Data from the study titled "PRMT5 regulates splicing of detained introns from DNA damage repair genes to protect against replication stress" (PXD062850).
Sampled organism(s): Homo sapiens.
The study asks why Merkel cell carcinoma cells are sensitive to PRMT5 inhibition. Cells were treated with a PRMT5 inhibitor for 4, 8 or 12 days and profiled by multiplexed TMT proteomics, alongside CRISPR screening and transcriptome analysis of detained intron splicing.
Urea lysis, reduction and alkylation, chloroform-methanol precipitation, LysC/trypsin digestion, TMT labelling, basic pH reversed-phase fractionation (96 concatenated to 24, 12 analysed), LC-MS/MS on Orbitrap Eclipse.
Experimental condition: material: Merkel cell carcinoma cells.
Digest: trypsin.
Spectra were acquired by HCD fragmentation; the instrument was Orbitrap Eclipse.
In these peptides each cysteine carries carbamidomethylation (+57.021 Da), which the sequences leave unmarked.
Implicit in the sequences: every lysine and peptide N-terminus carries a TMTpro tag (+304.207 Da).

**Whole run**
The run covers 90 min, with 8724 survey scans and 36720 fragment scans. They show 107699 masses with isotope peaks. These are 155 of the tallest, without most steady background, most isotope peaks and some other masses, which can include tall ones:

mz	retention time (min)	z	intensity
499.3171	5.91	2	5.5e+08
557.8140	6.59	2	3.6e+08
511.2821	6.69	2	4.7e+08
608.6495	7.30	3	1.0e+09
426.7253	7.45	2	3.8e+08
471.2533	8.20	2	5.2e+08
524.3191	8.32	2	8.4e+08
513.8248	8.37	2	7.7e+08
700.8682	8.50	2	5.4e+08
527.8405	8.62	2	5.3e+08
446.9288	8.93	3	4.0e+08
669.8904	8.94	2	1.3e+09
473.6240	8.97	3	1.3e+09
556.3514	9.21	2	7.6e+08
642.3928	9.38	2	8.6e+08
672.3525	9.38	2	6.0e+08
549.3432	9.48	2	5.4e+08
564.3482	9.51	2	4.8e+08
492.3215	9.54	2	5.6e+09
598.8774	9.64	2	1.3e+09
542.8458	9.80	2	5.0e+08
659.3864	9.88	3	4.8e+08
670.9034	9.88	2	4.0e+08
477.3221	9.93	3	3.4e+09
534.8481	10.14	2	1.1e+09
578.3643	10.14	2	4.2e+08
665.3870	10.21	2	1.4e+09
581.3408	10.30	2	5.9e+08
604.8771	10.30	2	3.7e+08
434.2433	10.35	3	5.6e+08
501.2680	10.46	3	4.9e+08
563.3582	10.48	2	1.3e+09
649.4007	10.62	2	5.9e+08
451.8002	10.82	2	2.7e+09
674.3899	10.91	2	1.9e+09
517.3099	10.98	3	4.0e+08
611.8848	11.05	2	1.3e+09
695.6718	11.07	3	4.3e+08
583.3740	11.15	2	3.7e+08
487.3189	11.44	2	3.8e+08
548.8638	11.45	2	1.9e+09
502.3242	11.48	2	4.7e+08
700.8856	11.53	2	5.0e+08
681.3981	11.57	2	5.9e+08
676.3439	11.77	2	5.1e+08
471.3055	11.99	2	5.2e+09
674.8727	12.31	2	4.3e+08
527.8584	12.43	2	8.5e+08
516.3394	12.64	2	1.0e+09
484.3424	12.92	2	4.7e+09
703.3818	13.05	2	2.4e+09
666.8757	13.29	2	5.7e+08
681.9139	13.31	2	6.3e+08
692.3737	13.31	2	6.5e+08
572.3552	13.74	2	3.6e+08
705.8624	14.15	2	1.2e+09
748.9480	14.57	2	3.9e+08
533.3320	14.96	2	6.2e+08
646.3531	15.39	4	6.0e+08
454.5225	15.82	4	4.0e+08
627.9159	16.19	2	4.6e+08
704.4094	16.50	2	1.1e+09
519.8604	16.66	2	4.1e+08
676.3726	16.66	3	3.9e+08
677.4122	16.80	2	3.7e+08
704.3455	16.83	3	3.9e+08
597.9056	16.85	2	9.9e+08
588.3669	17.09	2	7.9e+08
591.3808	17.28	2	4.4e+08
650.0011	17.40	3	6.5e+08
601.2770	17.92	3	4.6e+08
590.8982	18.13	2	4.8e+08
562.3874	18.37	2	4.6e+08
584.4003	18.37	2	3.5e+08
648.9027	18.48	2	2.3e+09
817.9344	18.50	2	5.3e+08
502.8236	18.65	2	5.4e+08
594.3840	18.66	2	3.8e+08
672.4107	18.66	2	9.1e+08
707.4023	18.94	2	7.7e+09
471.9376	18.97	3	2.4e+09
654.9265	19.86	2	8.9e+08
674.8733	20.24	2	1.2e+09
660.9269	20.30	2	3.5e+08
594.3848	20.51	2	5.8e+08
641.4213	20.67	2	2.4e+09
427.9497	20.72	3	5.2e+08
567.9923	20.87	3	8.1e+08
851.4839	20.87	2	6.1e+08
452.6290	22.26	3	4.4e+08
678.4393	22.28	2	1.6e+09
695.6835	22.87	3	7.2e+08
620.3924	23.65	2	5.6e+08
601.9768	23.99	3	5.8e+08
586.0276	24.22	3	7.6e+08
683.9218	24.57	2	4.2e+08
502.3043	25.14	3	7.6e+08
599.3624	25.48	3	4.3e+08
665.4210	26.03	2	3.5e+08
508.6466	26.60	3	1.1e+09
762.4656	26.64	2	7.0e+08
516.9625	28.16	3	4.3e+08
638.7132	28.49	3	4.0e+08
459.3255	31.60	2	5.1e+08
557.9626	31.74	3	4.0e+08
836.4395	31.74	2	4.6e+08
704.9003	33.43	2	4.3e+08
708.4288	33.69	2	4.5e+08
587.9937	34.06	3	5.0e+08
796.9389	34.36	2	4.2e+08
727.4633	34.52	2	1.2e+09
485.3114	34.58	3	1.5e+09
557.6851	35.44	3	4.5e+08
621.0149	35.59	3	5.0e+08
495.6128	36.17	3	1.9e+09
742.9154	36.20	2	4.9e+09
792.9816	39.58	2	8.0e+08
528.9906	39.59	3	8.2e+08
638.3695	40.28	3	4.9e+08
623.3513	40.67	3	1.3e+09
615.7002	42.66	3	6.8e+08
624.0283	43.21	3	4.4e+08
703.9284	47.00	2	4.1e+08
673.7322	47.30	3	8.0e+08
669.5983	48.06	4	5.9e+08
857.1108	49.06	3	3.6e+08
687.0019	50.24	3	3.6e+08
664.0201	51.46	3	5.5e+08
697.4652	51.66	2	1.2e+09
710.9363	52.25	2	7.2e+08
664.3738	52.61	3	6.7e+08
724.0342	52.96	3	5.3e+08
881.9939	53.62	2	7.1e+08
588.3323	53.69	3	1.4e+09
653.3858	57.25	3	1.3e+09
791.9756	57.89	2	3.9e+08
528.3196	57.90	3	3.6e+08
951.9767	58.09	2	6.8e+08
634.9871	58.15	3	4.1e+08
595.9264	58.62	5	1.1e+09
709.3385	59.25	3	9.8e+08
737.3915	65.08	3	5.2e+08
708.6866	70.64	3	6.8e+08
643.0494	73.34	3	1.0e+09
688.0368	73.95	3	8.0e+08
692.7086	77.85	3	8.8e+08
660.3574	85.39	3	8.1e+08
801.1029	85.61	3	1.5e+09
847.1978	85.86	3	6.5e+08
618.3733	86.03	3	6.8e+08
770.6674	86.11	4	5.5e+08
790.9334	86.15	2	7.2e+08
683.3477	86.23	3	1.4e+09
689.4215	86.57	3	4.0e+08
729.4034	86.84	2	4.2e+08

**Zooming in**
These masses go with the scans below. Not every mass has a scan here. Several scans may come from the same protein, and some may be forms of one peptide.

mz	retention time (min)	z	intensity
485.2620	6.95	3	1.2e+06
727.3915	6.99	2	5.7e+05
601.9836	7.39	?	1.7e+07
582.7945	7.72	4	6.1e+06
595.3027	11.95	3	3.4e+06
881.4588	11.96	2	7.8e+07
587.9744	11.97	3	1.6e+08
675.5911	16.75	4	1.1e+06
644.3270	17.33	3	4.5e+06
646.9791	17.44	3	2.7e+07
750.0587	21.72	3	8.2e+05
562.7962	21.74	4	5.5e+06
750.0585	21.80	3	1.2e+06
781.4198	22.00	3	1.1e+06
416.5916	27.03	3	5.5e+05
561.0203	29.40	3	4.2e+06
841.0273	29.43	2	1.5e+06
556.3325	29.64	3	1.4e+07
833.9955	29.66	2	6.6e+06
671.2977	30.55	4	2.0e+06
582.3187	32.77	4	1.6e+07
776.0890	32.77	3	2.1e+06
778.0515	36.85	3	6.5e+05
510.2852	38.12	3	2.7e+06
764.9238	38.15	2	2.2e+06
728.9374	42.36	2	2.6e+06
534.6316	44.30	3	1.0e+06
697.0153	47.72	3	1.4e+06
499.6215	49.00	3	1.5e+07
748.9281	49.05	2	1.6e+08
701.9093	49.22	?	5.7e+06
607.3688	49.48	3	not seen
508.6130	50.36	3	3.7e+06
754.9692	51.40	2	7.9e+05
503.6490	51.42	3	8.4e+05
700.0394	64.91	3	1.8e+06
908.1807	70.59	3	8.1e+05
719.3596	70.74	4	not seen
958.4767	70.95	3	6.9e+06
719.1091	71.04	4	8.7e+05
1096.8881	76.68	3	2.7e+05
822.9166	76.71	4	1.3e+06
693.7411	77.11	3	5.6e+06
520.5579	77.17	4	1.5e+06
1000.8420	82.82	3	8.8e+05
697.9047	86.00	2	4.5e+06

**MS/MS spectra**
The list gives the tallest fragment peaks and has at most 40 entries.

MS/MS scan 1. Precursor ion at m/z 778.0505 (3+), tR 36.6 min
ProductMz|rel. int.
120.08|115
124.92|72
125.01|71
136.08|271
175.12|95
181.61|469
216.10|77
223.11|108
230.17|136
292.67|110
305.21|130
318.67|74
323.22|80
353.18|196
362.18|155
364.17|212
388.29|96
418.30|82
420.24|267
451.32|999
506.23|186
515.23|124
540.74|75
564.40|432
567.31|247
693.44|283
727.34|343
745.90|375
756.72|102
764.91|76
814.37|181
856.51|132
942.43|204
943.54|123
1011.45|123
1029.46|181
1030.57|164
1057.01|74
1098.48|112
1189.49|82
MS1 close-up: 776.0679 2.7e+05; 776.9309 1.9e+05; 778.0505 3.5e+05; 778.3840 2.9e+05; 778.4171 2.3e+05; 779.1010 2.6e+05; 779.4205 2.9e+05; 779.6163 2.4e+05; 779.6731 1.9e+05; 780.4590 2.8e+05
Peptide: DFCSQSCLSSYELK
ID confidence: secure
From: Zinc finger MYM-type protein 6 (ZMYM6, O95789)
Annotated peaks: 120.08 is immonium F | 136.08 is immonium Y | 216.10 is internal SQ | 305.21 is tag ion | 420.24 is b1 | 451.32 is y1 | 564.40 is y2 | 567.31 is b2 | 693.44 is y3 | 727.34 is b3 | 814.37 is b4 | 856.51 is y4 | 942.43 is b5 | 943.54 is y5 | 1011.45 is b6-18 | 1029.46 is b6 | 1030.57 is y6 | 1189.49 is b7

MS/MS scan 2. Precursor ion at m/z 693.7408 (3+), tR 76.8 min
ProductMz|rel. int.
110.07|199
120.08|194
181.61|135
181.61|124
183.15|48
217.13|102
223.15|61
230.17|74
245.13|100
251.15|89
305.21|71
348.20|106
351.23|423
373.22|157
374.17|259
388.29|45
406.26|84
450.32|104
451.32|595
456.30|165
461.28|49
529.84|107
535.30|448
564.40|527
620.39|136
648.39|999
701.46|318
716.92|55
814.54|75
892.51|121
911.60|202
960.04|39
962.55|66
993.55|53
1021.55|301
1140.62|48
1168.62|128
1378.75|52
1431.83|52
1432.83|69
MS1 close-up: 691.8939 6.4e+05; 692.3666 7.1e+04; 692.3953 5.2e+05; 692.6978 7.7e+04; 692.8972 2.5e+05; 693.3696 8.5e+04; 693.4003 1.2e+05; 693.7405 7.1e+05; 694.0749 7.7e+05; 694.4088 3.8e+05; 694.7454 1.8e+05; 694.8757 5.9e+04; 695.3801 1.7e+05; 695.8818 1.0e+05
Peptide: TEIPFEFPLHLK
ID confidence: secure
From: Vacuolar protein sorting-associated protein 26C (VPS26C, O14972)
Annotated peaks: 110.07 is immonium H | 120.08 is immonium F | 217.13 is internal PF-28 | 223.15 is internal LH-28 | 245.13 is internal PF | 251.15 is internal LH | 305.21 is tag ion | 348.20 is internal PLH | 351.23 is y3^2 | 374.17 is internal PFE | 406.26 is b1 | 451.32 is y1 | 456.30 is y5^2 | 461.28 is internal PLHL | 529.84 is y6^2 | 535.30 is b2 | 564.40 is y2 | 620.39 is a3 | 648.39 is b3 | 701.46 is y3 | 814.54 is y4 | 892.51 is b5 | 911.60 is y5 | 993.55 is a6 | 1021.55 is b6 | 1140.62 is a7 | 1168.62 is b7 | 1378.75 is b9 | 1431.83 is y9 | 1432.83 is y9 iso1

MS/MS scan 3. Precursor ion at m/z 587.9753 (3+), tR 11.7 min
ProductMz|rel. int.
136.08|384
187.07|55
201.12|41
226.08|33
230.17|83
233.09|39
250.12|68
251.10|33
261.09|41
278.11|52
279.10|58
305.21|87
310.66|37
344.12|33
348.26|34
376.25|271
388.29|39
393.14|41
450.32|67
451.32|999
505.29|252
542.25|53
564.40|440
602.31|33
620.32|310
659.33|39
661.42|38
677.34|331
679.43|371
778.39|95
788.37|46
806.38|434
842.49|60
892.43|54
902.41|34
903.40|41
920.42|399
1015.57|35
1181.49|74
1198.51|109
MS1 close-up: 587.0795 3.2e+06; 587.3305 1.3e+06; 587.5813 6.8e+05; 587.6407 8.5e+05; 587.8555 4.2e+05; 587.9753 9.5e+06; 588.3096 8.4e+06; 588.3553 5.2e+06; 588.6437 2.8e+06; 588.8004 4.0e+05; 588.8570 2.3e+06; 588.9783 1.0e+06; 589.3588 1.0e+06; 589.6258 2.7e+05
Peptide: AEDGENYDIK
ID confidence: secure
From: Tubulin-specific chaperone A (TBCA, O75347)
Annotated peaks: 136.08 is immonium Y | 187.07 is internal GE | 250.12 is internal NY-28 | 251.10 is internal YD-28 | 278.11 is internal NY | 279.10 is internal YD | 305.21 is tag ion | 348.26 is a1 | 376.25 is b1 | 393.14 is internal NYD | 451.32 is y1 | 505.29 is b2 | 564.40 is y2 | 602.31 is b3-18 | 620.32 is b3 | 659.33 is b4-18 | 661.42 is y3-18 | 677.34 is b4 | 679.43 is y3 | 778.39 is a5 | 788.37 is b5-18 | 806.38 is b5 | 842.49 is y4 | 892.43 is a6 | 902.41 is b6-18 | 903.40 is b6-17 | 920.42 is b6 | 1181.49 is b8-17 | 1198.51 is b8

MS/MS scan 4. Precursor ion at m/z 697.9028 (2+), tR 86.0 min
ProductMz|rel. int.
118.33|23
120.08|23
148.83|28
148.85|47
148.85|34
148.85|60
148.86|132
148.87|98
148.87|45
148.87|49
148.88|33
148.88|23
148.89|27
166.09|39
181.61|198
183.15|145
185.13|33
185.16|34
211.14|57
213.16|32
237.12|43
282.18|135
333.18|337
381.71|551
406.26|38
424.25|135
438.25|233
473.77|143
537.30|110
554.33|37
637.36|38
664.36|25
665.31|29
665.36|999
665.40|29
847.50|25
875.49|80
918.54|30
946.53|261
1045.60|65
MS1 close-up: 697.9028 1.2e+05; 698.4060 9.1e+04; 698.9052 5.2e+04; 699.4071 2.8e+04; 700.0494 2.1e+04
Peptide: TMQPLAVLAF
ID confidence: secure
From: Guanine nucleotide-binding protein subunit beta-like protein 1 (GNB1L, Q9BYB4)
Annotated peaks: 120.08 is immonium F | 166.09 is y1 | 237.12 is y2 | 282.18 is internal PLA | 406.26 is b1 | 537.30 is b2 | 637.36 is a3 | 665.36 is b3 | 847.50 is a5 | 875.49 is b5 | 918.54 is a6 | 946.53 is b6 | 1045.60 is b7

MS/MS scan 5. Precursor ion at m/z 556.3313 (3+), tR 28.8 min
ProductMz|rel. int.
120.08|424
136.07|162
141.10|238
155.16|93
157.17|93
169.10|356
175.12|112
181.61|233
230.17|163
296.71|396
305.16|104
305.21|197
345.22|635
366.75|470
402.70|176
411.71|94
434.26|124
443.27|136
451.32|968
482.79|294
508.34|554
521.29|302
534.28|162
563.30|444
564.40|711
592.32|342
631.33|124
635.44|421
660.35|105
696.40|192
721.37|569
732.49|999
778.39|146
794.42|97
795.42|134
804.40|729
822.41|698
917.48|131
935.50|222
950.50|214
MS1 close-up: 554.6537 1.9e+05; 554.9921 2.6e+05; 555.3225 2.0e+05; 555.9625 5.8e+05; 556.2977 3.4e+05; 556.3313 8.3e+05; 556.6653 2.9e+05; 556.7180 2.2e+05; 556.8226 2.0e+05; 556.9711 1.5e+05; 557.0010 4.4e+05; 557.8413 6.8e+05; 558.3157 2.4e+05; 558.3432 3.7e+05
Peptide: TDAETLPALK
ID confidence: secure
From: Bifunctional 3'-phosphoadenosine 5'-phosphosulfate synthase 1 (PAPSS1, O43252)
Annotated peaks: 141.10 is internal PA-28 | 169.10 is internal PA | 305.21 is tag ion | 366.75 is y4^2 | 451.32 is y1 | 521.29 is b2 | 564.40 is y2 | 592.32 is b3 | 635.44 is y3 | 721.37 is b4 | 732.49 is y4 | 794.42 is a5 | 804.40 is b5-18 | 822.41 is b5 | 917.48 is b6-18 | 935.50 is b6

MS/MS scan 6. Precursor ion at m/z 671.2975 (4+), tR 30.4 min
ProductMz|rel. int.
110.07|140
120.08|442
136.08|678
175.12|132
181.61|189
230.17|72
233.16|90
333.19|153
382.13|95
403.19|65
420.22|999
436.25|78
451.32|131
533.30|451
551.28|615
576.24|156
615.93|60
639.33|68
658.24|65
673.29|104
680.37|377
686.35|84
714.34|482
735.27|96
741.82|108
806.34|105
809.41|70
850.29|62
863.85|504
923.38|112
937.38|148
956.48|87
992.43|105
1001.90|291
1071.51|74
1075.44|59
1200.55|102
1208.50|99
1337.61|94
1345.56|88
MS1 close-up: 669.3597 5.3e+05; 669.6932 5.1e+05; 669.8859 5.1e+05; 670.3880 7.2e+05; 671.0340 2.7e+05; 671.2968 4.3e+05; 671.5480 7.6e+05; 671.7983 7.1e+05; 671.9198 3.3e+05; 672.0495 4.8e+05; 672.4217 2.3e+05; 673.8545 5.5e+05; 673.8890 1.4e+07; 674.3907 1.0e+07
Peptide: MDYYDSEHHEDFEFISGTR
ID confidence: secure
From: Bifunctional 3'-phosphoadenosine 5'-phosphosulfate synthase 1 (PAPSS1, O43252)
Annotated peaks: 110.07 is immonium H | 120.08 is immonium F | 136.08 is immonium Y | 175.12 is y1 | 333.19 is y3 | 382.13 is internal HED | 403.19 is y4-17 | 420.22 is y4 | 436.25 is b1 | 533.30 is y5 | 551.28 is b2 | 576.24 is b11^3 | 673.29 is b8^2 | 680.37 is y6 | 686.35 is a3 | 714.34 is b3 | 741.82 is b9^2 | 806.34 is b10^2 | 809.41 is y7 | 863.85 is b11^2 | 937.38 is b12^2 | 956.48 is y8 | 992.43 is b5 | 1001.90 is b13^2 | 1071.51 is y9 | 1075.44 is b14^2 | 1200.55 is y10 | 1208.50 is b7 | 1337.61 is y11 | 1345.56 is b8

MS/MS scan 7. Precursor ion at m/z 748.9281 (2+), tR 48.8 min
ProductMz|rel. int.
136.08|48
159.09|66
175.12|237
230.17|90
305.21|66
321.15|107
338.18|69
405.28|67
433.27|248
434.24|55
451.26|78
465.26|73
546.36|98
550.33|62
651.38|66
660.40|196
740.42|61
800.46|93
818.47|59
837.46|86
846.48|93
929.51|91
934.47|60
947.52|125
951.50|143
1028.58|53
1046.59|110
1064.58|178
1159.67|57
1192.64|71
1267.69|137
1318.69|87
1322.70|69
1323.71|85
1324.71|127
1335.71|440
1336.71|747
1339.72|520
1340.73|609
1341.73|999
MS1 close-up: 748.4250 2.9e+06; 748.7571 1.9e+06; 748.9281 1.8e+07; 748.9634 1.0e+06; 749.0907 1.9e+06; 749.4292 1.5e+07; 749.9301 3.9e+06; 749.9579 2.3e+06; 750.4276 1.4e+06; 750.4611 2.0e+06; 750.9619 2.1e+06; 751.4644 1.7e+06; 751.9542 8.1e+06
Peptide: QINWTVLYR
ID confidence: secure
From: Large ribosomal subunit protein eL24 (RPL24, P83731)
Annotated peaks: 136.08 is immonium Y | 159.09 is immonium W | 175.12 is y1 | 305.21 is tag ion | 321.15 is y2-17 | 338.18 is y2 | 405.28 is a1 | 433.27 is b1 | 434.24 is y3-17 | 451.26 is y3 | 546.36 is b2 | 550.33 is y4 | 651.38 is y5 | 660.40 is b3 | 740.42 is p-17^2 | 837.46 is y6 | 846.48 is b4 | 929.51 is b5-18 | 934.47 is y7-17 | 947.52 is b5 | 951.50 is y7 | 1028.58 is b6-18 | 1046.59 is b6 | 1064.58 is y8 | 1159.67 is b7

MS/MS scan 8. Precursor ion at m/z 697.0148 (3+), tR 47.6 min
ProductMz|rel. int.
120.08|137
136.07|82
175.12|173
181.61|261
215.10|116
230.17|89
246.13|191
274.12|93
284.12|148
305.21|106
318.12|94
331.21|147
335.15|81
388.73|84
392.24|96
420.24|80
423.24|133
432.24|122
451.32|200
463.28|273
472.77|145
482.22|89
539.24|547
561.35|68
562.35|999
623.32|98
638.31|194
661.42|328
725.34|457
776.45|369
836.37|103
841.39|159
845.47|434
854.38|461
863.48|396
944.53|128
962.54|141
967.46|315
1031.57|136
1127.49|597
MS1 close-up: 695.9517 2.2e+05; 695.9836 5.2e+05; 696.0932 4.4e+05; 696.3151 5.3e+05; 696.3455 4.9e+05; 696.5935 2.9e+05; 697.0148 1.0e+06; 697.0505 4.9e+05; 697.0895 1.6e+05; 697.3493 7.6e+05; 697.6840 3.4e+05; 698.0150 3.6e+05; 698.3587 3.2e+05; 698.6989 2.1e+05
Peptide: SAVVDSVCLESVGFCR
ID confidence: secure
From: Guanine nucleotide-binding protein subunit beta-like protein 1 (GNB1L, Q9BYB4)
Annotated peaks: 120.08 is immonium F | 175.12 is y1 | 215.10 is internal VD | 246.13 is internal CL-28 | 274.12 is internal CL | 305.21 is tag ion | 318.12 is y2-17 | 335.15 is y2 | 392.24 is b1 | 463.28 is b2 | 482.22 is y3 | 539.24 is y4 | 562.35 is b3 | 638.31 is y5 | 661.42 is b4 | 725.34 is y6 | 776.45 is b5 | 836.37 is y7-18 | 845.47 is b6-18 | 854.38 is y7 | 863.48 is b6 | 944.53 is b7-18 | 962.54 is b7 | 967.46 is y8 | 1127.49 is y9

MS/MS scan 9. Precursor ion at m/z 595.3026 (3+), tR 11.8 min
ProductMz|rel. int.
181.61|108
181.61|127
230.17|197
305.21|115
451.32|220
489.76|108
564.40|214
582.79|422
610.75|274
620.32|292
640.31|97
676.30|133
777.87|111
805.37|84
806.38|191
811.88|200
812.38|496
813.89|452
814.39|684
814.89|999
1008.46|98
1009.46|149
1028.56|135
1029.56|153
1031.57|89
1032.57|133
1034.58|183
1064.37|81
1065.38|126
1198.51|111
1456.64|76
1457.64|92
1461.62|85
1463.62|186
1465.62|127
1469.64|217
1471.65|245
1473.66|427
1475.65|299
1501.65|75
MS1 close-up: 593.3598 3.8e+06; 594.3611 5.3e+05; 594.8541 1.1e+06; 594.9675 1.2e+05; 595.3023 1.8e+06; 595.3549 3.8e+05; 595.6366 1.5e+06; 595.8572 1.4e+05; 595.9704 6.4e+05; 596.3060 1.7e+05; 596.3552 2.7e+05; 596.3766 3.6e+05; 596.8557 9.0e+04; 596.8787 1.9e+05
Peptide: unassigned

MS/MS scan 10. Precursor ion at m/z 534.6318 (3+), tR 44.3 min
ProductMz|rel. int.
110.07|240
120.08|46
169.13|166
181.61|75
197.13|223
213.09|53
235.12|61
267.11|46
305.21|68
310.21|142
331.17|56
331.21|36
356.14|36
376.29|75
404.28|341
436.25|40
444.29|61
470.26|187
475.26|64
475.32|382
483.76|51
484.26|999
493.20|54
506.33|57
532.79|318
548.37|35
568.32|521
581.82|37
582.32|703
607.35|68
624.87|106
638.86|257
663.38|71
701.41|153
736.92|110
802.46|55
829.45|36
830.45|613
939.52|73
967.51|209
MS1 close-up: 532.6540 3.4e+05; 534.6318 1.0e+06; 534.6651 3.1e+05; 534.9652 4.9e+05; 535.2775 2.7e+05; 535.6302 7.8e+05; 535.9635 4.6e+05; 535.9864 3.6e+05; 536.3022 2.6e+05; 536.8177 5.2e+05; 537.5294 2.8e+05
Peptide: MVAGANFYIVGR
ID confidence: probable
From: Bifunctional 3'-phosphoadenosine 5'-phosphosulfate synthase 1 (PAPSS1, O43252)
Annotated peaks: 120.08 is immonium F | 305.21 is tag ion | 331.21 is y3 | 436.25 is b1 | 444.29 is y4 | 607.35 is y5 | 663.38 is b4 | 830.45 is b6-18

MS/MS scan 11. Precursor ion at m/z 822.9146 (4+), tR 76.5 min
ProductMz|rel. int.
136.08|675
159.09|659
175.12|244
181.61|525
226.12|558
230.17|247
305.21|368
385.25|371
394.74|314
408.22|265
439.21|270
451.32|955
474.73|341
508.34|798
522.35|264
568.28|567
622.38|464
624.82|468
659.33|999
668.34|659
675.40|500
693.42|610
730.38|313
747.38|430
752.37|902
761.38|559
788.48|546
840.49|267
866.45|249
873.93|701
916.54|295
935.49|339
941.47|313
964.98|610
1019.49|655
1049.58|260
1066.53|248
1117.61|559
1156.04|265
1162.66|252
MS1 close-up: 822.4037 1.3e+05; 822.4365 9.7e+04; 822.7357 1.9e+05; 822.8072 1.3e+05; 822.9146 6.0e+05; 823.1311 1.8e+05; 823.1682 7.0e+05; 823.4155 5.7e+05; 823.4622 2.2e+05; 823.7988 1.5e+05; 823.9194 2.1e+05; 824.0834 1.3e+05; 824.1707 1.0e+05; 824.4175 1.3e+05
Peptide: YYFYHGLSWPQLSYIAEDENGK
ID confidence: secure
From: N-alpha-acetyltransferase 10 (NAA10, P41227)
Annotated peaks: 136.08 is immonium Y | 159.09 is immonium W | 226.12 is internal PQ | 305.21 is tag ion | 451.32 is y1 | 508.34 is y2 | 568.28 is b6^2 | 622.38 is y3 | 624.82 is b7^2 | 659.33 is b8-18^2 | 668.34 is b8^2 | 752.37 is b9-18^2 | 761.38 is b9^2 | 866.45 is y5 | 873.93 is b11^2 | 941.47 is b4 | 964.98 is b13-18^2 | 1066.53 is y7

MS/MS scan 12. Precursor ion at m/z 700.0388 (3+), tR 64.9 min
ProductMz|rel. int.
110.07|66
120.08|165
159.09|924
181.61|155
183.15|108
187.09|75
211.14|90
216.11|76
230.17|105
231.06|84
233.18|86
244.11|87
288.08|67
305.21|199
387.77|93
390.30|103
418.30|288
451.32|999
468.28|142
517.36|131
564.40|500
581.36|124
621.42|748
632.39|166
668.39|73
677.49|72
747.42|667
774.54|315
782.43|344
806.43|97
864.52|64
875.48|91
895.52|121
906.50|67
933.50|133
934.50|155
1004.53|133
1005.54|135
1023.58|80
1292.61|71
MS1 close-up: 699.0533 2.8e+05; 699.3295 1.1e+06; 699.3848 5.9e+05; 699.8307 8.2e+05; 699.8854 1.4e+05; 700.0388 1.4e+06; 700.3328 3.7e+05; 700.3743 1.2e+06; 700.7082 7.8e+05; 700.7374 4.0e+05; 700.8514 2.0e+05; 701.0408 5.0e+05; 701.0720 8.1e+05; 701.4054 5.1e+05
Peptide: IVDDWAN[Deamidated]DGWGLK
ID confidence: probable
From: Calnexin (CANX, P27824)
Annotated peaks: 159.09 is immonium W | 216.11 is internal GW-28 | 231.06 is internal DD | 244.11 is internal GW | 288.08 is internal N[Deamidated]DG | 305.21 is tag ion | 390.30 is a1 | 418.30 is b1 | 451.32 is y1 | 517.36 is b2 | 564.40 is y2 | 621.42 is y3 | 632.39 is b3 | 747.42 is b4 | 864.52 is y5 | 933.50 is b5 | 934.50 is b5 iso1 | 1004.53 is b6 | 1005.54 is b6 iso1

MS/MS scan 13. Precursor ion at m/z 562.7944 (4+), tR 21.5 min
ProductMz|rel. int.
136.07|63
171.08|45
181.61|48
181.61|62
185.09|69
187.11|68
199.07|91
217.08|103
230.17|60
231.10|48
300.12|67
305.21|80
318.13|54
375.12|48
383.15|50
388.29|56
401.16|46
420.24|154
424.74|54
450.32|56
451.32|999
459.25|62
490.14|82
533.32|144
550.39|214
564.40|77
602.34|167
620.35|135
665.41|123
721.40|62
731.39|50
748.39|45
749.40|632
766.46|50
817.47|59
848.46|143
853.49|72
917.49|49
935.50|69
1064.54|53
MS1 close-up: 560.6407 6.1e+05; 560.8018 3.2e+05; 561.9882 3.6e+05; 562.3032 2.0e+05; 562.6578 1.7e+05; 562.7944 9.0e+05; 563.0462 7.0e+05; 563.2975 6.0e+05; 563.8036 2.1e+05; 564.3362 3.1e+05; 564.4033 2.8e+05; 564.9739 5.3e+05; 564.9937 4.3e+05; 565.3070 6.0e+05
Peptide: DLSEVSETTESTDVK
ID confidence: secure
From: N-alpha-acetyltransferase 10 (NAA10, P41227)
Annotated peaks: 187.11 is internal VS | 199.07 is internal SE-18 | 217.08 is internal SE | 231.10 is internal ET | 300.12 is internal SET-18 | 305.21 is tag ion | 318.13 is internal SET | 420.24 is b1 | 451.32 is y1 | 533.32 is b2 | 550.39 is y2 | 602.34 is b3-18 | 620.35 is b3 | 665.41 is y3 | 721.40 is a4 | 731.39 is b4-18 | 749.40 is b4 | 766.46 is y4 | 848.46 is b5 | 853.49 is y5 | 917.49 is b6-18 | 935.50 is b6 | 1064.54 is b7

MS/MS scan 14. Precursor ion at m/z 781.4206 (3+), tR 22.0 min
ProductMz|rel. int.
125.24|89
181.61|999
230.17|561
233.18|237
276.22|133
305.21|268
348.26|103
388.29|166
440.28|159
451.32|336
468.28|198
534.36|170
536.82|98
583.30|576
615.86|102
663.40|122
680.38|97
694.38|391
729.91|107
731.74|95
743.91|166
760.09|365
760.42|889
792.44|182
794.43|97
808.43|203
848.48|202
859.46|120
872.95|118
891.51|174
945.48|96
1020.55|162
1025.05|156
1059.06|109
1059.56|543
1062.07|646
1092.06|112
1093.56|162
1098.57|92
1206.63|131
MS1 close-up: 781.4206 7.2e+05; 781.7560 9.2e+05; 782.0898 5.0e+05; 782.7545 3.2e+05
Peptide: YDGKWEVEEM[Oxidation]K
ID confidence: secure
From: Calnexin (CANX, P27824)
Annotated peaks: 305.21 is tag ion | 440.28 is a1 | 451.32 is y1 | 468.28 is b1 | 534.36 is y2-64 | 536.82 is b4^2 | 583.30 is b2 | 663.40 is y3-64 | 694.38 is b6^2 | 743.91 is b7^2 | 760.09 is p-64^3 | 760.42 is p-64^3 iso1 | 792.44 is y4-64 | 808.43 is b8^2 | 872.95 is b9^2 | 891.51 is y5-64 | 1020.55 is y6-64 | 1206.63 is y7-64

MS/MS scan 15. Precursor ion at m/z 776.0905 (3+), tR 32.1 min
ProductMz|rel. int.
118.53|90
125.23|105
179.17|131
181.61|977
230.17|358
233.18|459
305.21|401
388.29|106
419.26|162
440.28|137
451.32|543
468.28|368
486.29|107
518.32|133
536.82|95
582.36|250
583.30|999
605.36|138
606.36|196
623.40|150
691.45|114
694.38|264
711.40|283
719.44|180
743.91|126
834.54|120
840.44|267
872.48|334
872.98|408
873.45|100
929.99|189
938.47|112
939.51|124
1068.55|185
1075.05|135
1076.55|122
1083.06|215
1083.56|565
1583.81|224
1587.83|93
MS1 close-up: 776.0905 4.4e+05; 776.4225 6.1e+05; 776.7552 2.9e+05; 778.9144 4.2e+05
Compared with scan 14, this peptide measures about 15.99 Da lighter. The peaks in common include that scan's b1, b2, b4^2, b6^2, b7^2 and y1.
Peptide: YDGKWEVEEMK
ID confidence: secure
From: Calnexin (CANX, P27824)
Annotated peaks: 305.21 is tag ion | 440.28 is a1 | 451.32 is y1 | 468.28 is b1 | 536.82 is b4^2 | 582.36 is y2 | 583.30 is b2 | 605.36 is internal DGK | 694.38 is b6^2 | 711.40 is y3 | 743.91 is b7^2 | 840.44 is y4 | 872.48 is y9^2 | 872.98 is y9^2 iso1 | 929.99 is y10^2 | 938.47 is b10^2 | 939.51 is y5 | 1068.55 is y6

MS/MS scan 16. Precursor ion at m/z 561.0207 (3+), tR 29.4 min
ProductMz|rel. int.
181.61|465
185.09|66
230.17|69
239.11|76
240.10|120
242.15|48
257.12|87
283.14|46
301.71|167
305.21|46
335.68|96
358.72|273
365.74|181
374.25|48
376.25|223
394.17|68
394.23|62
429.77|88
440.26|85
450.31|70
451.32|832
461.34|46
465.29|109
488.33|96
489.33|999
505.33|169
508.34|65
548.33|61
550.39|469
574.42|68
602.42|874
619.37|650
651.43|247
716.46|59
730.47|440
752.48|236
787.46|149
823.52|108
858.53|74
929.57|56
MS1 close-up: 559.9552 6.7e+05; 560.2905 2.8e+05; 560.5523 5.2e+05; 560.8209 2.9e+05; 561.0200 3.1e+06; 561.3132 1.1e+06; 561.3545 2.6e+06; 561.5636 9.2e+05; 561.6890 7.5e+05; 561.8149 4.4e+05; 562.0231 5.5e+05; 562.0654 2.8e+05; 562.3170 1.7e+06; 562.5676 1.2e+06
Peptide: ALIQQATTVK
ID confidence: secure
From: Large ribosomal subunit protein uL6 (RPL9, P32969)
Annotated peaks: 242.15 is internal IQ | 257.12 is internal QQ | 305.21 is tag ion | 376.25 is b1 | 451.32 is y1 | 461.34 is a2 | 489.33 is b2 | 550.39 is y2 | 574.42 is a3 | 602.42 is b3 | 651.43 is y3 | 730.47 is b4 | 752.48 is y4 | 823.52 is y5 | 858.53 is b5 | 929.57 is b6

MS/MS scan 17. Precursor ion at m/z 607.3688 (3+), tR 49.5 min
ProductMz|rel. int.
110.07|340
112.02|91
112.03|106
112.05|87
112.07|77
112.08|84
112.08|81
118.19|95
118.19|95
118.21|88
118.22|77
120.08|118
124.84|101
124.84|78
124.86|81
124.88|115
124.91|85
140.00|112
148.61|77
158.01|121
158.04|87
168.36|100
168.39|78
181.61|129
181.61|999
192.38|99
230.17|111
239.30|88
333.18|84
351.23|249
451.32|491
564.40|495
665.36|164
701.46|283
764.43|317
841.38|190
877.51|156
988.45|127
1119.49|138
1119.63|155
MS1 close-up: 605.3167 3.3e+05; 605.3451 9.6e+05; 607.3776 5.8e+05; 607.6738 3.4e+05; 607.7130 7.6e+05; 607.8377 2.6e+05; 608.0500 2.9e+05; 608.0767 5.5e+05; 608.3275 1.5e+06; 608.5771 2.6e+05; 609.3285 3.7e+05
Peptide: CSIVLLEHLK
ID confidence: secure
From: Polynucleotide 5'-hydroxyl-kinase NOL9 (NOL9, Q5SY16)
Annotated peaks: 110.07 is immonium H | 351.23 is y3^2 | 451.32 is y1 | 564.40 is y2 | 665.36 is b3 | 701.46 is y3 | 764.43 is b4 | 877.51 is b5 | 1119.63 is b7

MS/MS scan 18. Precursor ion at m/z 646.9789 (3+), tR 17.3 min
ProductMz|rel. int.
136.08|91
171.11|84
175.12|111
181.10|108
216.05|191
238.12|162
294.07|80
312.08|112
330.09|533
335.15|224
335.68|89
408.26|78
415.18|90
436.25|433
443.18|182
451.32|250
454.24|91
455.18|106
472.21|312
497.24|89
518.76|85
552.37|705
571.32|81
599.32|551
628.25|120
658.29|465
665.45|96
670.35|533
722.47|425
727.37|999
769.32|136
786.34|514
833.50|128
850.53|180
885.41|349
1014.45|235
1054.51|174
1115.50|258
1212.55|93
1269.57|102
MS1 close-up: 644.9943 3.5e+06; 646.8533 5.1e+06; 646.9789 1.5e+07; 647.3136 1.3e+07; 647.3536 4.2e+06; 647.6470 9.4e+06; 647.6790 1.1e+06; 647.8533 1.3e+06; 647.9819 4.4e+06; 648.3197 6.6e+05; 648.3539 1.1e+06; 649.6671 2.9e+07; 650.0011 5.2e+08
Peptide: MYAGPTEVQWHCR
ID confidence: secure
From: Bifunctional 3'-phosphoadenosine 5'-phosphosulfate synthase 1 (PAPSS1, O43252)
Annotated peaks: 136.08 is immonium Y | 175.12 is y1 | 335.15 is y2 | 408.26 is a1 | 436.25 is b1 | 455.18 is y3-17 | 472.21 is y3 | 571.32 is a2 | 599.32 is b2 | 658.29 is y4 | 670.35 is b3 | 727.37 is b4 | 769.32 is y5-17 | 786.34 is y5 | 885.41 is y6 | 1014.45 is y7 | 1054.51 is b7 | 1115.50 is y8 | 1212.55 is y9 | 1269.57 is y10

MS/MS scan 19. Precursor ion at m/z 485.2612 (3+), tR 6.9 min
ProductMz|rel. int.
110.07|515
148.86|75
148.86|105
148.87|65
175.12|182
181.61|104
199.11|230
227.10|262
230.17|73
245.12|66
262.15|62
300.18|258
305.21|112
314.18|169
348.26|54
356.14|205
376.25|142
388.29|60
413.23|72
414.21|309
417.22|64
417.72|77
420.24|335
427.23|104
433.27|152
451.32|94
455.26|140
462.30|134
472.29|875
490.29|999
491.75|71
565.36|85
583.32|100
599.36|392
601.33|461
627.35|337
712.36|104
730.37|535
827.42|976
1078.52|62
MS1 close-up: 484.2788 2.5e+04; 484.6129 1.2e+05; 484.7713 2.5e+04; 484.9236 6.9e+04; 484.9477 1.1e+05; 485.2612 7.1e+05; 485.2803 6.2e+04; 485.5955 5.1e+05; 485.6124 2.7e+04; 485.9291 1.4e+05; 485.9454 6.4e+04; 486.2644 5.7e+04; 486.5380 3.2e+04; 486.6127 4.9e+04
Peptide: AGGHPEEPLSR
ID confidence: secure
From: Calcineurin-binding protein cabin-1 (CABIN1, Q9Y6J0)
Annotated peaks: 110.07 is immonium H | 175.12 is y1 | 199.11 is internal PE-28 | 227.10 is internal PE | 245.12 is y2-17 | 262.15 is y2 | 305.21 is tag ion | 314.18 is b4^2 | 348.26 is a1 | 356.14 is internal PEE | 376.25 is b1 | 414.21 is y7^2 | 427.23 is b6^2 | 433.27 is b2 | 455.26 is y4-17 | 462.30 is a3 | 472.29 is y4 | 490.29 is b3 | 491.75 is b7^2 | 583.32 is y5-18 | 599.36 is a4 | 601.33 is y5 | 627.35 is b4 | 712.36 is y6-18 | 730.37 is y6 | 827.42 is y7 | 1078.52 is y10

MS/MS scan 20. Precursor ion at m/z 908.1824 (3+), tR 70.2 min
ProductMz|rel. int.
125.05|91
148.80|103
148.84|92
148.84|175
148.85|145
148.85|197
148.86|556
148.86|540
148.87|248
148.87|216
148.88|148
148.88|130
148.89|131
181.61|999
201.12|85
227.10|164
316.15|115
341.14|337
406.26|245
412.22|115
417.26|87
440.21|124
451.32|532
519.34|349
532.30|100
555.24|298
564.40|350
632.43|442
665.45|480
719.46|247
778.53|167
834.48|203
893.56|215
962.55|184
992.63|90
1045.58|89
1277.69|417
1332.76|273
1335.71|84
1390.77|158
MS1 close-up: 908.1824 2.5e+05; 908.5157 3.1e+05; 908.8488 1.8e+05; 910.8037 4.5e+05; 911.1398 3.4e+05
Peptide: TILSN[Deamidated]QTVDIPENVDITLK
ID confidence: secure
From: Large ribosomal subunit protein uL6 (RPL9, P32969)
Annotated peaks: 201.12 is internal LS | 227.10 is internal PE | 316.15 is internal LSN[Deamidated] | 341.14 is internal PEN | 406.26 is b1 | 440.21 is internal PENV | 451.32 is y1 | 519.34 is b2 | 555.24 is internal PENVD | 564.40 is y2 | 632.43 is b3 | 665.45 is y3 | 719.46 is b4 | 778.53 is y4 | 834.48 is b5 | 893.56 is y5 | 962.55 is b6 | 992.63 is y6 | 1045.58 is b7-18 | 1277.69 is b9 | 1332.76 is y9 | 1390.77 is b10

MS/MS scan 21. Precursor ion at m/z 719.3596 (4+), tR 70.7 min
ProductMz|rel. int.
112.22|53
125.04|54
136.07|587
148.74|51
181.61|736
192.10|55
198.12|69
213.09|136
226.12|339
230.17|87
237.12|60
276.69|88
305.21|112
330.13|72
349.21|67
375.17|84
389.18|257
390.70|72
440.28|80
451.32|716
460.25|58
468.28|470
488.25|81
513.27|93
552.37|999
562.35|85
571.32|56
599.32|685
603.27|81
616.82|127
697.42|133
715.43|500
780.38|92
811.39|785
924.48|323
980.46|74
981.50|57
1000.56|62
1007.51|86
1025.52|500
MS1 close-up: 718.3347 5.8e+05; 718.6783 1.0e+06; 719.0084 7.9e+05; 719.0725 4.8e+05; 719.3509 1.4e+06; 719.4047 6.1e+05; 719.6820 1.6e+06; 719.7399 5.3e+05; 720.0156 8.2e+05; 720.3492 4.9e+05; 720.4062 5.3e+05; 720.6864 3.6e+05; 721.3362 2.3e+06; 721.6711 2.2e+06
Peptide: YMPDLTPQYVDDMDGLYTK selected as M+1
ID confidence: secure
From: Polynucleotide 5'-hydroxyl-kinase NOL9 (NOL9, Q5SY16)
Annotated peaks: 136.07 is immonium Y | 198.12 is internal PQ-28 | 213.09 is internal PD | 226.12 is internal PQ | 276.69 is y2^2 | 305.21 is tag ion | 330.13 is internal VDD | 349.21 is y3-18^2 | 389.18 is internal PQY | 440.28 is a1 | 451.32 is y1 | 468.28 is b1 | 488.25 is internal PQYV | 552.37 is y2 | 571.32 is a2 | 599.32 is b2 | 603.27 is internal PQYVD | 697.42 is y3-18 | 715.43 is y3 | 811.39 is b4 | 924.48 is b5 | 1000.56 is y6 | 1007.51 is b6-18 | 1025.52 is b6

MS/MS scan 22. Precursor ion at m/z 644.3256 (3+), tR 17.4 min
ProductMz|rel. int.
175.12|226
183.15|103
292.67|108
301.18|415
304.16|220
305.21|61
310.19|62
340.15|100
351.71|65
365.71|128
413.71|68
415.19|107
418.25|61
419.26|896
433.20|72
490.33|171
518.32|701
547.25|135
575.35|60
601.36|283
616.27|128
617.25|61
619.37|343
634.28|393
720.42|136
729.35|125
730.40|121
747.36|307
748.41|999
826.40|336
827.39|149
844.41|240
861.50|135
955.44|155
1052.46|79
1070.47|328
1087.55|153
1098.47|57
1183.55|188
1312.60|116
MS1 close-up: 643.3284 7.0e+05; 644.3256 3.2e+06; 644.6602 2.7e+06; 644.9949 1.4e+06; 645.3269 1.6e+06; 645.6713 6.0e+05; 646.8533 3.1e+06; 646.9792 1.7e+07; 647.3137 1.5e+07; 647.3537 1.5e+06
Peptide: no reliable match

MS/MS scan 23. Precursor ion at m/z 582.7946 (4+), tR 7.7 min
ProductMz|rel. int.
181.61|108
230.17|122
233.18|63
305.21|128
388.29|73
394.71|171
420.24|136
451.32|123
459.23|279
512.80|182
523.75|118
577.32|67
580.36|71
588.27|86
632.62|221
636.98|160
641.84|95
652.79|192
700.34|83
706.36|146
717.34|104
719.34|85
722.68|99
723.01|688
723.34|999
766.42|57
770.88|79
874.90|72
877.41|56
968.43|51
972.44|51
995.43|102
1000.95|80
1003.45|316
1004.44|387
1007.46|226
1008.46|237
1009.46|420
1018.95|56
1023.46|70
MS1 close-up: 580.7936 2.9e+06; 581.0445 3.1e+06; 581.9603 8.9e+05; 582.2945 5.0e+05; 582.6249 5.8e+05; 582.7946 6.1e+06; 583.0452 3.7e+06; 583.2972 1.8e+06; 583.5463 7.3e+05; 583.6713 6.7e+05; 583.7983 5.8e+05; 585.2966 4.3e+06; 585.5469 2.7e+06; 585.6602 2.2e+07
Peptide: DKGDEEEEGEEK, carrying a sodium ion in place of a proton (+21.982 Da) at an undetermined site
ID confidence: probable
From: Calnexin (CANX, P27824)
Annotated peaks: 305.21 is tag ion | 394.71 is y4^2 | 420.24 is b1 | 451.32 is y1 | 459.23 is y5^2 | 512.80 is b4^2 | 523.75 is y6^2 | 577.32 is b5^2 | 580.36 is y2 | 588.27 is y7^2 | 636.98 is y11^3 | 641.84 is b6^2 | 652.79 is y8^2 | 706.36 is b7^2 | 770.88 is b8^2 | 874.90 is b10^2

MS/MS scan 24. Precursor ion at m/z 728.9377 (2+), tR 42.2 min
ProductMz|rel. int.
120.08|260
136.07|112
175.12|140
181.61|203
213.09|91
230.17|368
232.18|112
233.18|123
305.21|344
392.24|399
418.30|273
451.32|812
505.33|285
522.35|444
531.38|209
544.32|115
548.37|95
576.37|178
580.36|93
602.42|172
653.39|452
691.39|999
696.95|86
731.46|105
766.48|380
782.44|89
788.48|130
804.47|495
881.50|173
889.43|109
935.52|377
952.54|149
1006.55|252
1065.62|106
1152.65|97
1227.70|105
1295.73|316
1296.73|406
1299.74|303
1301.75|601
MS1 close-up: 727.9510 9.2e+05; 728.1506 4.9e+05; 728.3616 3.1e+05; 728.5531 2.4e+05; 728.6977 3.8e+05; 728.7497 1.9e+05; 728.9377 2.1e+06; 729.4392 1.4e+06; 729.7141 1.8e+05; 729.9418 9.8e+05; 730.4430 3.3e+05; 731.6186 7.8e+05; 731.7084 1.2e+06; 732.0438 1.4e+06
Peptide: SLADIMAK
ID confidence: secure
From: Large ribosomal subunit protein eL24 (RPL24, P83731)
Annotated peaks: 305.21 is tag ion | 392.24 is b1 | 451.32 is y1 | 505.33 is b2 | 522.35 is y2 | 548.37 is a3 | 576.37 is b3 | 653.39 is y3 | 691.39 is b4 | 766.48 is y4 | 804.47 is b5 | 881.50 is y5 | 935.52 is b6 | 952.54 is y6 | 1006.55 is b7 | 1065.62 is y7

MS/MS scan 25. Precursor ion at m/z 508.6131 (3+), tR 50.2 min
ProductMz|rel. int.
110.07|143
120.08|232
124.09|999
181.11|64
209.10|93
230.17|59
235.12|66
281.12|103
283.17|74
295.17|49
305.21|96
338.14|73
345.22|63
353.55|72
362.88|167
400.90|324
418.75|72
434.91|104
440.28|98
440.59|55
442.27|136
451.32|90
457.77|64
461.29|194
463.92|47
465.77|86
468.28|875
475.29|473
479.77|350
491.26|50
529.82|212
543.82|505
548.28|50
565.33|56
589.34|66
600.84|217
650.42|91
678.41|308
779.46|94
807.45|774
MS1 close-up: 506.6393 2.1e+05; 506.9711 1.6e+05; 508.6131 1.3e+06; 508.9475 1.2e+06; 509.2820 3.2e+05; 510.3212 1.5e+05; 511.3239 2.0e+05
Peptide: LRDFLHNFSA
ID confidence: probable
From: Lysophospholipase D GDPD1 (GDPD1, Q8N9F7)
Annotated peaks: 110.07 is immonium H | 120.08 is immonium F | 305.21 is tag ion | 345.22 is b3^2 | 418.75 is b4^2 | 475.29 is b5^2 | 543.82 is b6^2 | 600.84 is b7^2

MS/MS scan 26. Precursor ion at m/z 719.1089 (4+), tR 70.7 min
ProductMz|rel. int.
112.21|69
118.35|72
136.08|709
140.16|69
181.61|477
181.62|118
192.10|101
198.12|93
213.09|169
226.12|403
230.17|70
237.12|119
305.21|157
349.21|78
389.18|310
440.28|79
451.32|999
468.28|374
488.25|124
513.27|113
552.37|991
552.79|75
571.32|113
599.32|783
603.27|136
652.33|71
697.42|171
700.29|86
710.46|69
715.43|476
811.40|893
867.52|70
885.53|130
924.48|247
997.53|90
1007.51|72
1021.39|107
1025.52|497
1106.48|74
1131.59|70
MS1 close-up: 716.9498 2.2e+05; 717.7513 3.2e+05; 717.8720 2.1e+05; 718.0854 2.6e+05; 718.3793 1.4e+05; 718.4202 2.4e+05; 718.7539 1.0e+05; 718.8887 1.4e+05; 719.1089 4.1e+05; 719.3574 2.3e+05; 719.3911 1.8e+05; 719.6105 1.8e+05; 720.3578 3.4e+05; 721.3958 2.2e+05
Peptide: YMPDLTPQYVDDMDGLYTK
ID confidence: secure
From: Polynucleotide 5'-hydroxyl-kinase NOL9 (NOL9, Q5SY16)
Annotated peaks: 136.08 is immonium Y | 198.12 is internal PQ-28 | 213.09 is internal PD | 226.12 is internal PQ | 305.21 is tag ion | 349.21 is y3-18^2 | 389.18 is internal PQY | 440.28 is a1 | 451.32 is y1 | 468.28 is b1 | 488.25 is internal PQYV | 552.37 is y2 | 571.32 is a2 | 599.32 is b2 | 603.27 is internal PQYVD | 652.33 is internal PDLTPQ | 697.42 is y3-18 | 715.43 is y3 | 811.40 is b4 | 867.52 is y5-18 | 885.53 is y5 | 924.48 is b5 | 997.53 is a6 | 1007.51 is b6-18 | 1025.52 is b6 | 1131.59 is y7

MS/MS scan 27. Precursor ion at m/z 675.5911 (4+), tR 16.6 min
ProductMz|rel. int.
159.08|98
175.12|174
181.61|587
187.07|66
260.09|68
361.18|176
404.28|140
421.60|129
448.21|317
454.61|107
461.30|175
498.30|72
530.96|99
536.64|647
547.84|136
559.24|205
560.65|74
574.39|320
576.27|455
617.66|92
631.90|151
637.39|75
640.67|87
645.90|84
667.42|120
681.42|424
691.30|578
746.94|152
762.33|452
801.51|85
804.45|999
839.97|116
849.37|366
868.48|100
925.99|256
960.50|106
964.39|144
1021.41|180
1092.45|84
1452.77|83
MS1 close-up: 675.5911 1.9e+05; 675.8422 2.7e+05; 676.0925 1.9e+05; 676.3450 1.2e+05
Peptide: VGLLNHRPVAMDAGDSADQSGER
ID confidence: secure
From: Calcineurin-binding protein cabin-1 (CABIN1, Q9Y6J0)
Annotated peaks: 159.08 is internal SA | 175.12 is y1 | 187.07 is internal DA | 260.09 is internal GDS | 361.18 is y3 | 404.28 is b1 | 448.21 is y4 | 454.61 is b10^3 | 461.30 is b2 | 498.30 is b11^3 | 536.64 is b12^3 | 547.84 is b7^2 | 559.24 is y5-17 | 574.39 is b3 | 576.27 is y5 | 617.66 is b15^3 | 637.39 is b9-17^2 | 645.90 is b9^2 | 681.42 is b10^2 | 691.30 is y6 | 746.94 is b11^2 | 762.33 is y7 | 801.51 is b5 | 804.45 is b12^2 | 839.97 is b13^2 | 849.37 is y8 | 868.48 is b14^2 | 925.99 is b15^2 | 960.50 is b16-18^2 | 964.39 is y9 | 1021.41 is y10 | 1092.45 is y11

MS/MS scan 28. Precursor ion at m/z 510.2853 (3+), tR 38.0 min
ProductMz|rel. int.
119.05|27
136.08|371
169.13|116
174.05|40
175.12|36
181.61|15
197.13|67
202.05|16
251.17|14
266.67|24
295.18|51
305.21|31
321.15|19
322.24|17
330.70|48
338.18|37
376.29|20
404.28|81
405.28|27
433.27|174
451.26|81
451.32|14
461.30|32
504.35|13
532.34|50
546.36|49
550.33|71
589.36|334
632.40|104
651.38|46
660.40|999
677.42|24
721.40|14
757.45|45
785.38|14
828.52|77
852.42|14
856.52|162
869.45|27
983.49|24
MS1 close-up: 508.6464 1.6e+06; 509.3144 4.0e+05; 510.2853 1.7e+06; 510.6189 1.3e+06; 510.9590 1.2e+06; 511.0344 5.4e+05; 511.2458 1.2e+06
Relative to scan 7, the neutral mass is about 31.99 Da heavier. Shared peaks include scan 7's b1, b2, b3, y1, y2, y3, y4 and y5. Shifted by that mass: that scan's y6 to 869.45, y7 to 983.49.
Peptide: QINW[Dioxidation]TVLYR
ID confidence: probable
From: Large ribosomal subunit protein eL24 (RPL24, P83731)
Annotated peaks: 136.08 is immonium Y | 175.12 is y1 | 305.21 is tag ion | 321.15 is y2-17 | 338.18 is y2 | 405.28 is a1 | 433.27 is b1 | 451.26 is y3 | 546.36 is b2 | 550.33 is y4 | 632.40 is a3 | 651.38 is y5 | 660.40 is b3 | 852.42 is y6-17 | 869.45 is y6 | 983.49 is y7

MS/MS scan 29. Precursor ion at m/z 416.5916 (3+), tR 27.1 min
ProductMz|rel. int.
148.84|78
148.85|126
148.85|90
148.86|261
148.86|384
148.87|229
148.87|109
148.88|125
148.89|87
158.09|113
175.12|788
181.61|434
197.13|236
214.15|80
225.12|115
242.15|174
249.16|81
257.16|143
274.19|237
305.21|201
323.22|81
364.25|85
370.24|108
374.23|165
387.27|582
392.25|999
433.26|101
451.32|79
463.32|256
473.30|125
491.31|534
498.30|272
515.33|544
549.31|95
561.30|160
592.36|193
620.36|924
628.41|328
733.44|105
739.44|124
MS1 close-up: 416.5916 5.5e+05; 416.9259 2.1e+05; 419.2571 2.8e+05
Peptide: SVELQLVR
ID confidence: secure
From: Vacuolar protein sorting-associated protein 26C (VPS26C, O14972)
Annotated peaks: 158.09 is y1-17 | 175.12 is y1 | 214.15 is internal LQ-28 | 242.15 is internal LQ | 257.16 is y2-17 | 274.19 is y2 | 305.21 is tag ion | 364.25 is a1 | 370.24 is y3-17 | 387.27 is y3 | 392.25 is b1 | 463.32 is a2 | 473.30 is b2-18 | 491.31 is b2 | 498.30 is y4-17 | 515.33 is y4 | 592.36 is a3 | 620.36 is b3 | 628.41 is y5 | 733.44 is b4 | 739.44 is y6-18

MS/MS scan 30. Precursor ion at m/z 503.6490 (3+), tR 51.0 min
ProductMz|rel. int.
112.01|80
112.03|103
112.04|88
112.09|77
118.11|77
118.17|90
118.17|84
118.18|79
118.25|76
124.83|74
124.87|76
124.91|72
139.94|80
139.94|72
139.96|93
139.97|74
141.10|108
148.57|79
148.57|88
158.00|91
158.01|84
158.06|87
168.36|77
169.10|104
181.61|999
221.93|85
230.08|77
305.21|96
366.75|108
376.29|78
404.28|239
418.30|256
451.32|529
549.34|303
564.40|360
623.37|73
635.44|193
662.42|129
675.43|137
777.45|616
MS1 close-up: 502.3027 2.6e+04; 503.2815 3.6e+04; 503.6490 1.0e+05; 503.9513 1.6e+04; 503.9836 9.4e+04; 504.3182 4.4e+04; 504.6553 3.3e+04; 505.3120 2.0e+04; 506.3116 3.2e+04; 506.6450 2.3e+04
Peptide: LMIDPALK
ID confidence: secure
From: Histone-lysine N-methyltransferase SETD1B (SETD1B, Q9UPS6)
Annotated peaks: 305.21 is tag ion | 366.75 is y4^2 | 418.30 is b1 | 451.32 is y1 | 549.34 is b2 | 564.40 is y2 | 635.44 is y3 | 662.42 is b3 | 777.45 is b4

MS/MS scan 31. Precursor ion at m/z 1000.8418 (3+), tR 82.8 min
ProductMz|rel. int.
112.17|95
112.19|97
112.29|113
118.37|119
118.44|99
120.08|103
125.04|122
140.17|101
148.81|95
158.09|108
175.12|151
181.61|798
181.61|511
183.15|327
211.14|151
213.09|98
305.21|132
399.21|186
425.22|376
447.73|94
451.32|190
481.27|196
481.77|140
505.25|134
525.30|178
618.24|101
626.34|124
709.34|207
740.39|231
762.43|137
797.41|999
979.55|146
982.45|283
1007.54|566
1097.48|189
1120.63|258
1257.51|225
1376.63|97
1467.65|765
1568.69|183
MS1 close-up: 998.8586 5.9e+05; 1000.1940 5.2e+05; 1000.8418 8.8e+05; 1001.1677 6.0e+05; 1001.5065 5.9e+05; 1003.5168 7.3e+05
Peptide: GYTNGPILLAQTPICDCLGFGICR
ID confidence: secure
From: Polynucleotide 5'-hydroxyl-kinase NOL9 (NOL9, Q5SY16)
Annotated peaks: 120.08 is immonium F | 158.09 is y1-17 | 175.12 is y1 | 183.15 is internal PI-28 | 211.14 is internal PI | 305.21 is tag ion | 505.25 is y4 | 525.30 is b2 | 626.34 is b3 | 709.34 is y6 | 740.39 is b4 | 797.41 is b5 | 979.55 is a7 | 982.45 is y8 | 1007.54 is b7 | 1097.48 is y9 | 1120.63 is b8 | 1257.51 is y10 | 1467.65 is y12 | 1568.69 is y13

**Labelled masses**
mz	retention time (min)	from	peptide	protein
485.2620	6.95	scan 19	AGGHPEEPLSR	CABIN1
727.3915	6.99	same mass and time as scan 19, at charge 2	AGGHPEEPLSR	CABIN1
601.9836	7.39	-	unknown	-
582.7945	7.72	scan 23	DKGDEEEEGEEK with a sodium ion in place of a proton (+21.982 Da) (unlocalised)	CANX
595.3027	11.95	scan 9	unknown	-
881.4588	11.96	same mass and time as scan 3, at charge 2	AEDGENYDIK	TBCA
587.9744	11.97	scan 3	AEDGENYDIK	TBCA
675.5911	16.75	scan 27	VGLLNHRPVAMDAGDSADQSGER	CABIN1
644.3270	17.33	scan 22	unknown	-
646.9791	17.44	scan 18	MYAGPTEVQWHCR	PAPSS1
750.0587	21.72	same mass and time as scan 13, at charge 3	DLSEVSETTESTDVK	NAA10
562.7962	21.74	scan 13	DLSEVSETTESTDVK	NAA10
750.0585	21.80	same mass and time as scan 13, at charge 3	DLSEVSETTESTDVK	NAA10
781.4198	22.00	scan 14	YDGKWEVEEM[Oxidation]K	CANX
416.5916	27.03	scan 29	SVELQLVR	VPS26C
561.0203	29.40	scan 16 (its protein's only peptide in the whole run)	ALIQQATTVK	RPL9 (rests on one peptide)
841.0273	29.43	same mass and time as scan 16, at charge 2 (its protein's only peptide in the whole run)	ALIQQATTVK	RPL9 (rests on one peptide)
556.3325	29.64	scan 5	TDAETLPALK	PAPSS1
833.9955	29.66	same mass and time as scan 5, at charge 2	TDAETLPALK	PAPSS1
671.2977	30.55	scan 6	MDYYDSEHHEDFEFISGTR	PAPSS1
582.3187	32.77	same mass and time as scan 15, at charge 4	YDGKWEVEEMK	CANX
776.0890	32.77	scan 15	YDGKWEVEEMK	CANX
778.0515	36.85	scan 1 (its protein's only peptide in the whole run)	DFCSQSCLSSYELK	ZMYM6 (rests on one peptide)
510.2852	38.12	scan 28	QINW[Dioxidation]TVLYR	RPL24
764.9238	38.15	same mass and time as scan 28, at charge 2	QINW[Dioxidation]TVLYR	RPL24
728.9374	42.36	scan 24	SLADIMAK	RPL24
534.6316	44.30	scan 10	MVAGANFYIVGR	PAPSS1
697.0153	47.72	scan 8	SAVVDSVCLESVGFCR	GNB1L
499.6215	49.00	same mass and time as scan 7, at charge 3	QINWTVLYR	RPL24
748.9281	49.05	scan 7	QINWTVLYR	RPL24
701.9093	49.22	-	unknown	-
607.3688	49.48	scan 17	CSIVLLEHLK	NOL9
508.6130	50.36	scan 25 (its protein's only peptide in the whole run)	LRDFLHNFSA	GDPD1 (rests on one peptide)
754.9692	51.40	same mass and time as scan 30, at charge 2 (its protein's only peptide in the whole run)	LMIDPALK	SETD1B (rests on one peptide)
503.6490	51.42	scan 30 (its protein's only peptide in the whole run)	LMIDPALK	SETD1B (rests on one peptide)
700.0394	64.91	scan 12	IVDDWAN[Deamidated]DGWGLK	CANX
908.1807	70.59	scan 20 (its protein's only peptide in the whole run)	TILSN[Deamidated]QTVDIPENVDITLK	RPL9 (rests on one peptide)
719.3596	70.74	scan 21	YMPDLTPQYVDDMDGLYTK selected as M+1	NOL9
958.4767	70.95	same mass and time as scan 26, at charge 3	YMPDLTPQYVDDMDGLYTK	NOL9
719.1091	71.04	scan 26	YMPDLTPQYVDDMDGLYTK	NOL9
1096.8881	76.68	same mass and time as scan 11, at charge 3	YYFYHGLSWPQLSYIAEDENGK	NAA10
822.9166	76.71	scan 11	YYFYHGLSWPQLSYIAEDENGK	NAA10
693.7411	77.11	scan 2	TEIPFEFPLHLK	VPS26C
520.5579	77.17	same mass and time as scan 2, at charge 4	TEIPFEFPLHLK	VPS26C
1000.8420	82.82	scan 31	GYTNGPILLAQTPICDCLGFGICR	NOL9
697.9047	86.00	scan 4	TMQPLAVLAF	GNB1L

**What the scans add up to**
- Scans 2 and 29: 2 peptides of Vacuolar protein sorting-associated protein 26C (VPS26C, O14972). These scans cover residues 89-100 and 208-215 of its 297 residues.
- Scans 4 and 8: 2 peptides of Guanine nucleotide-binding protein subunit beta-like protein 1 (GNB1L, Q9BYB4). These scans cover residues 102-117 and 284-293 of its 327 residues.
- Scans 5, 6, 10 and 18: 4 peptides of Bifunctional 3'-phosphoadenosine 5'-phosphosulfate synthase 1 (PAPSS1, O43252). These scans cover residues 249-258, 496-508, 511-522 and 572-590 of its 624 residues.
- Scans 7, 24 and 28: 2 peptides of Large ribosomal subunit protein eL24 (RPL24, P83731). These scans cover residues 48-56 and 86-93 of its 157 residues.
- Scans 11 and 13: 2 peptides of N-alpha-acetyltransferase 10 (NAA10, P41227). These scans cover residues 30-51 and 211-225 of its 235 residues.
- Scans 12, 14, 15 and 23: 3 peptides of Calnexin (CANX, P27824). These scans cover residues 100-110, 446-458 and 536-547 of its 592 residues.
- Scans 16 and 20: 2 peptides of Large ribosomal subunit protein uL6 (RPL9, P32969). These scans cover residues 3-21 and 159-168 of its 192 residues.
- Scans 17, 21, 26 and 31: 3 peptides of Polynucleotide 5'-hydroxyl-kinase NOL9 (NOL9, Q5SY16). These scans cover residues 219-228, 441-459 and 589-612 of its 702 residues.
- Scans 19 and 27: 2 peptides of Calcineurin-binding protein cabin-1 (CABIN1, Q9Y6J0). These scans cover residues 1725-1747 and 1832-1842 of its 2220 residues.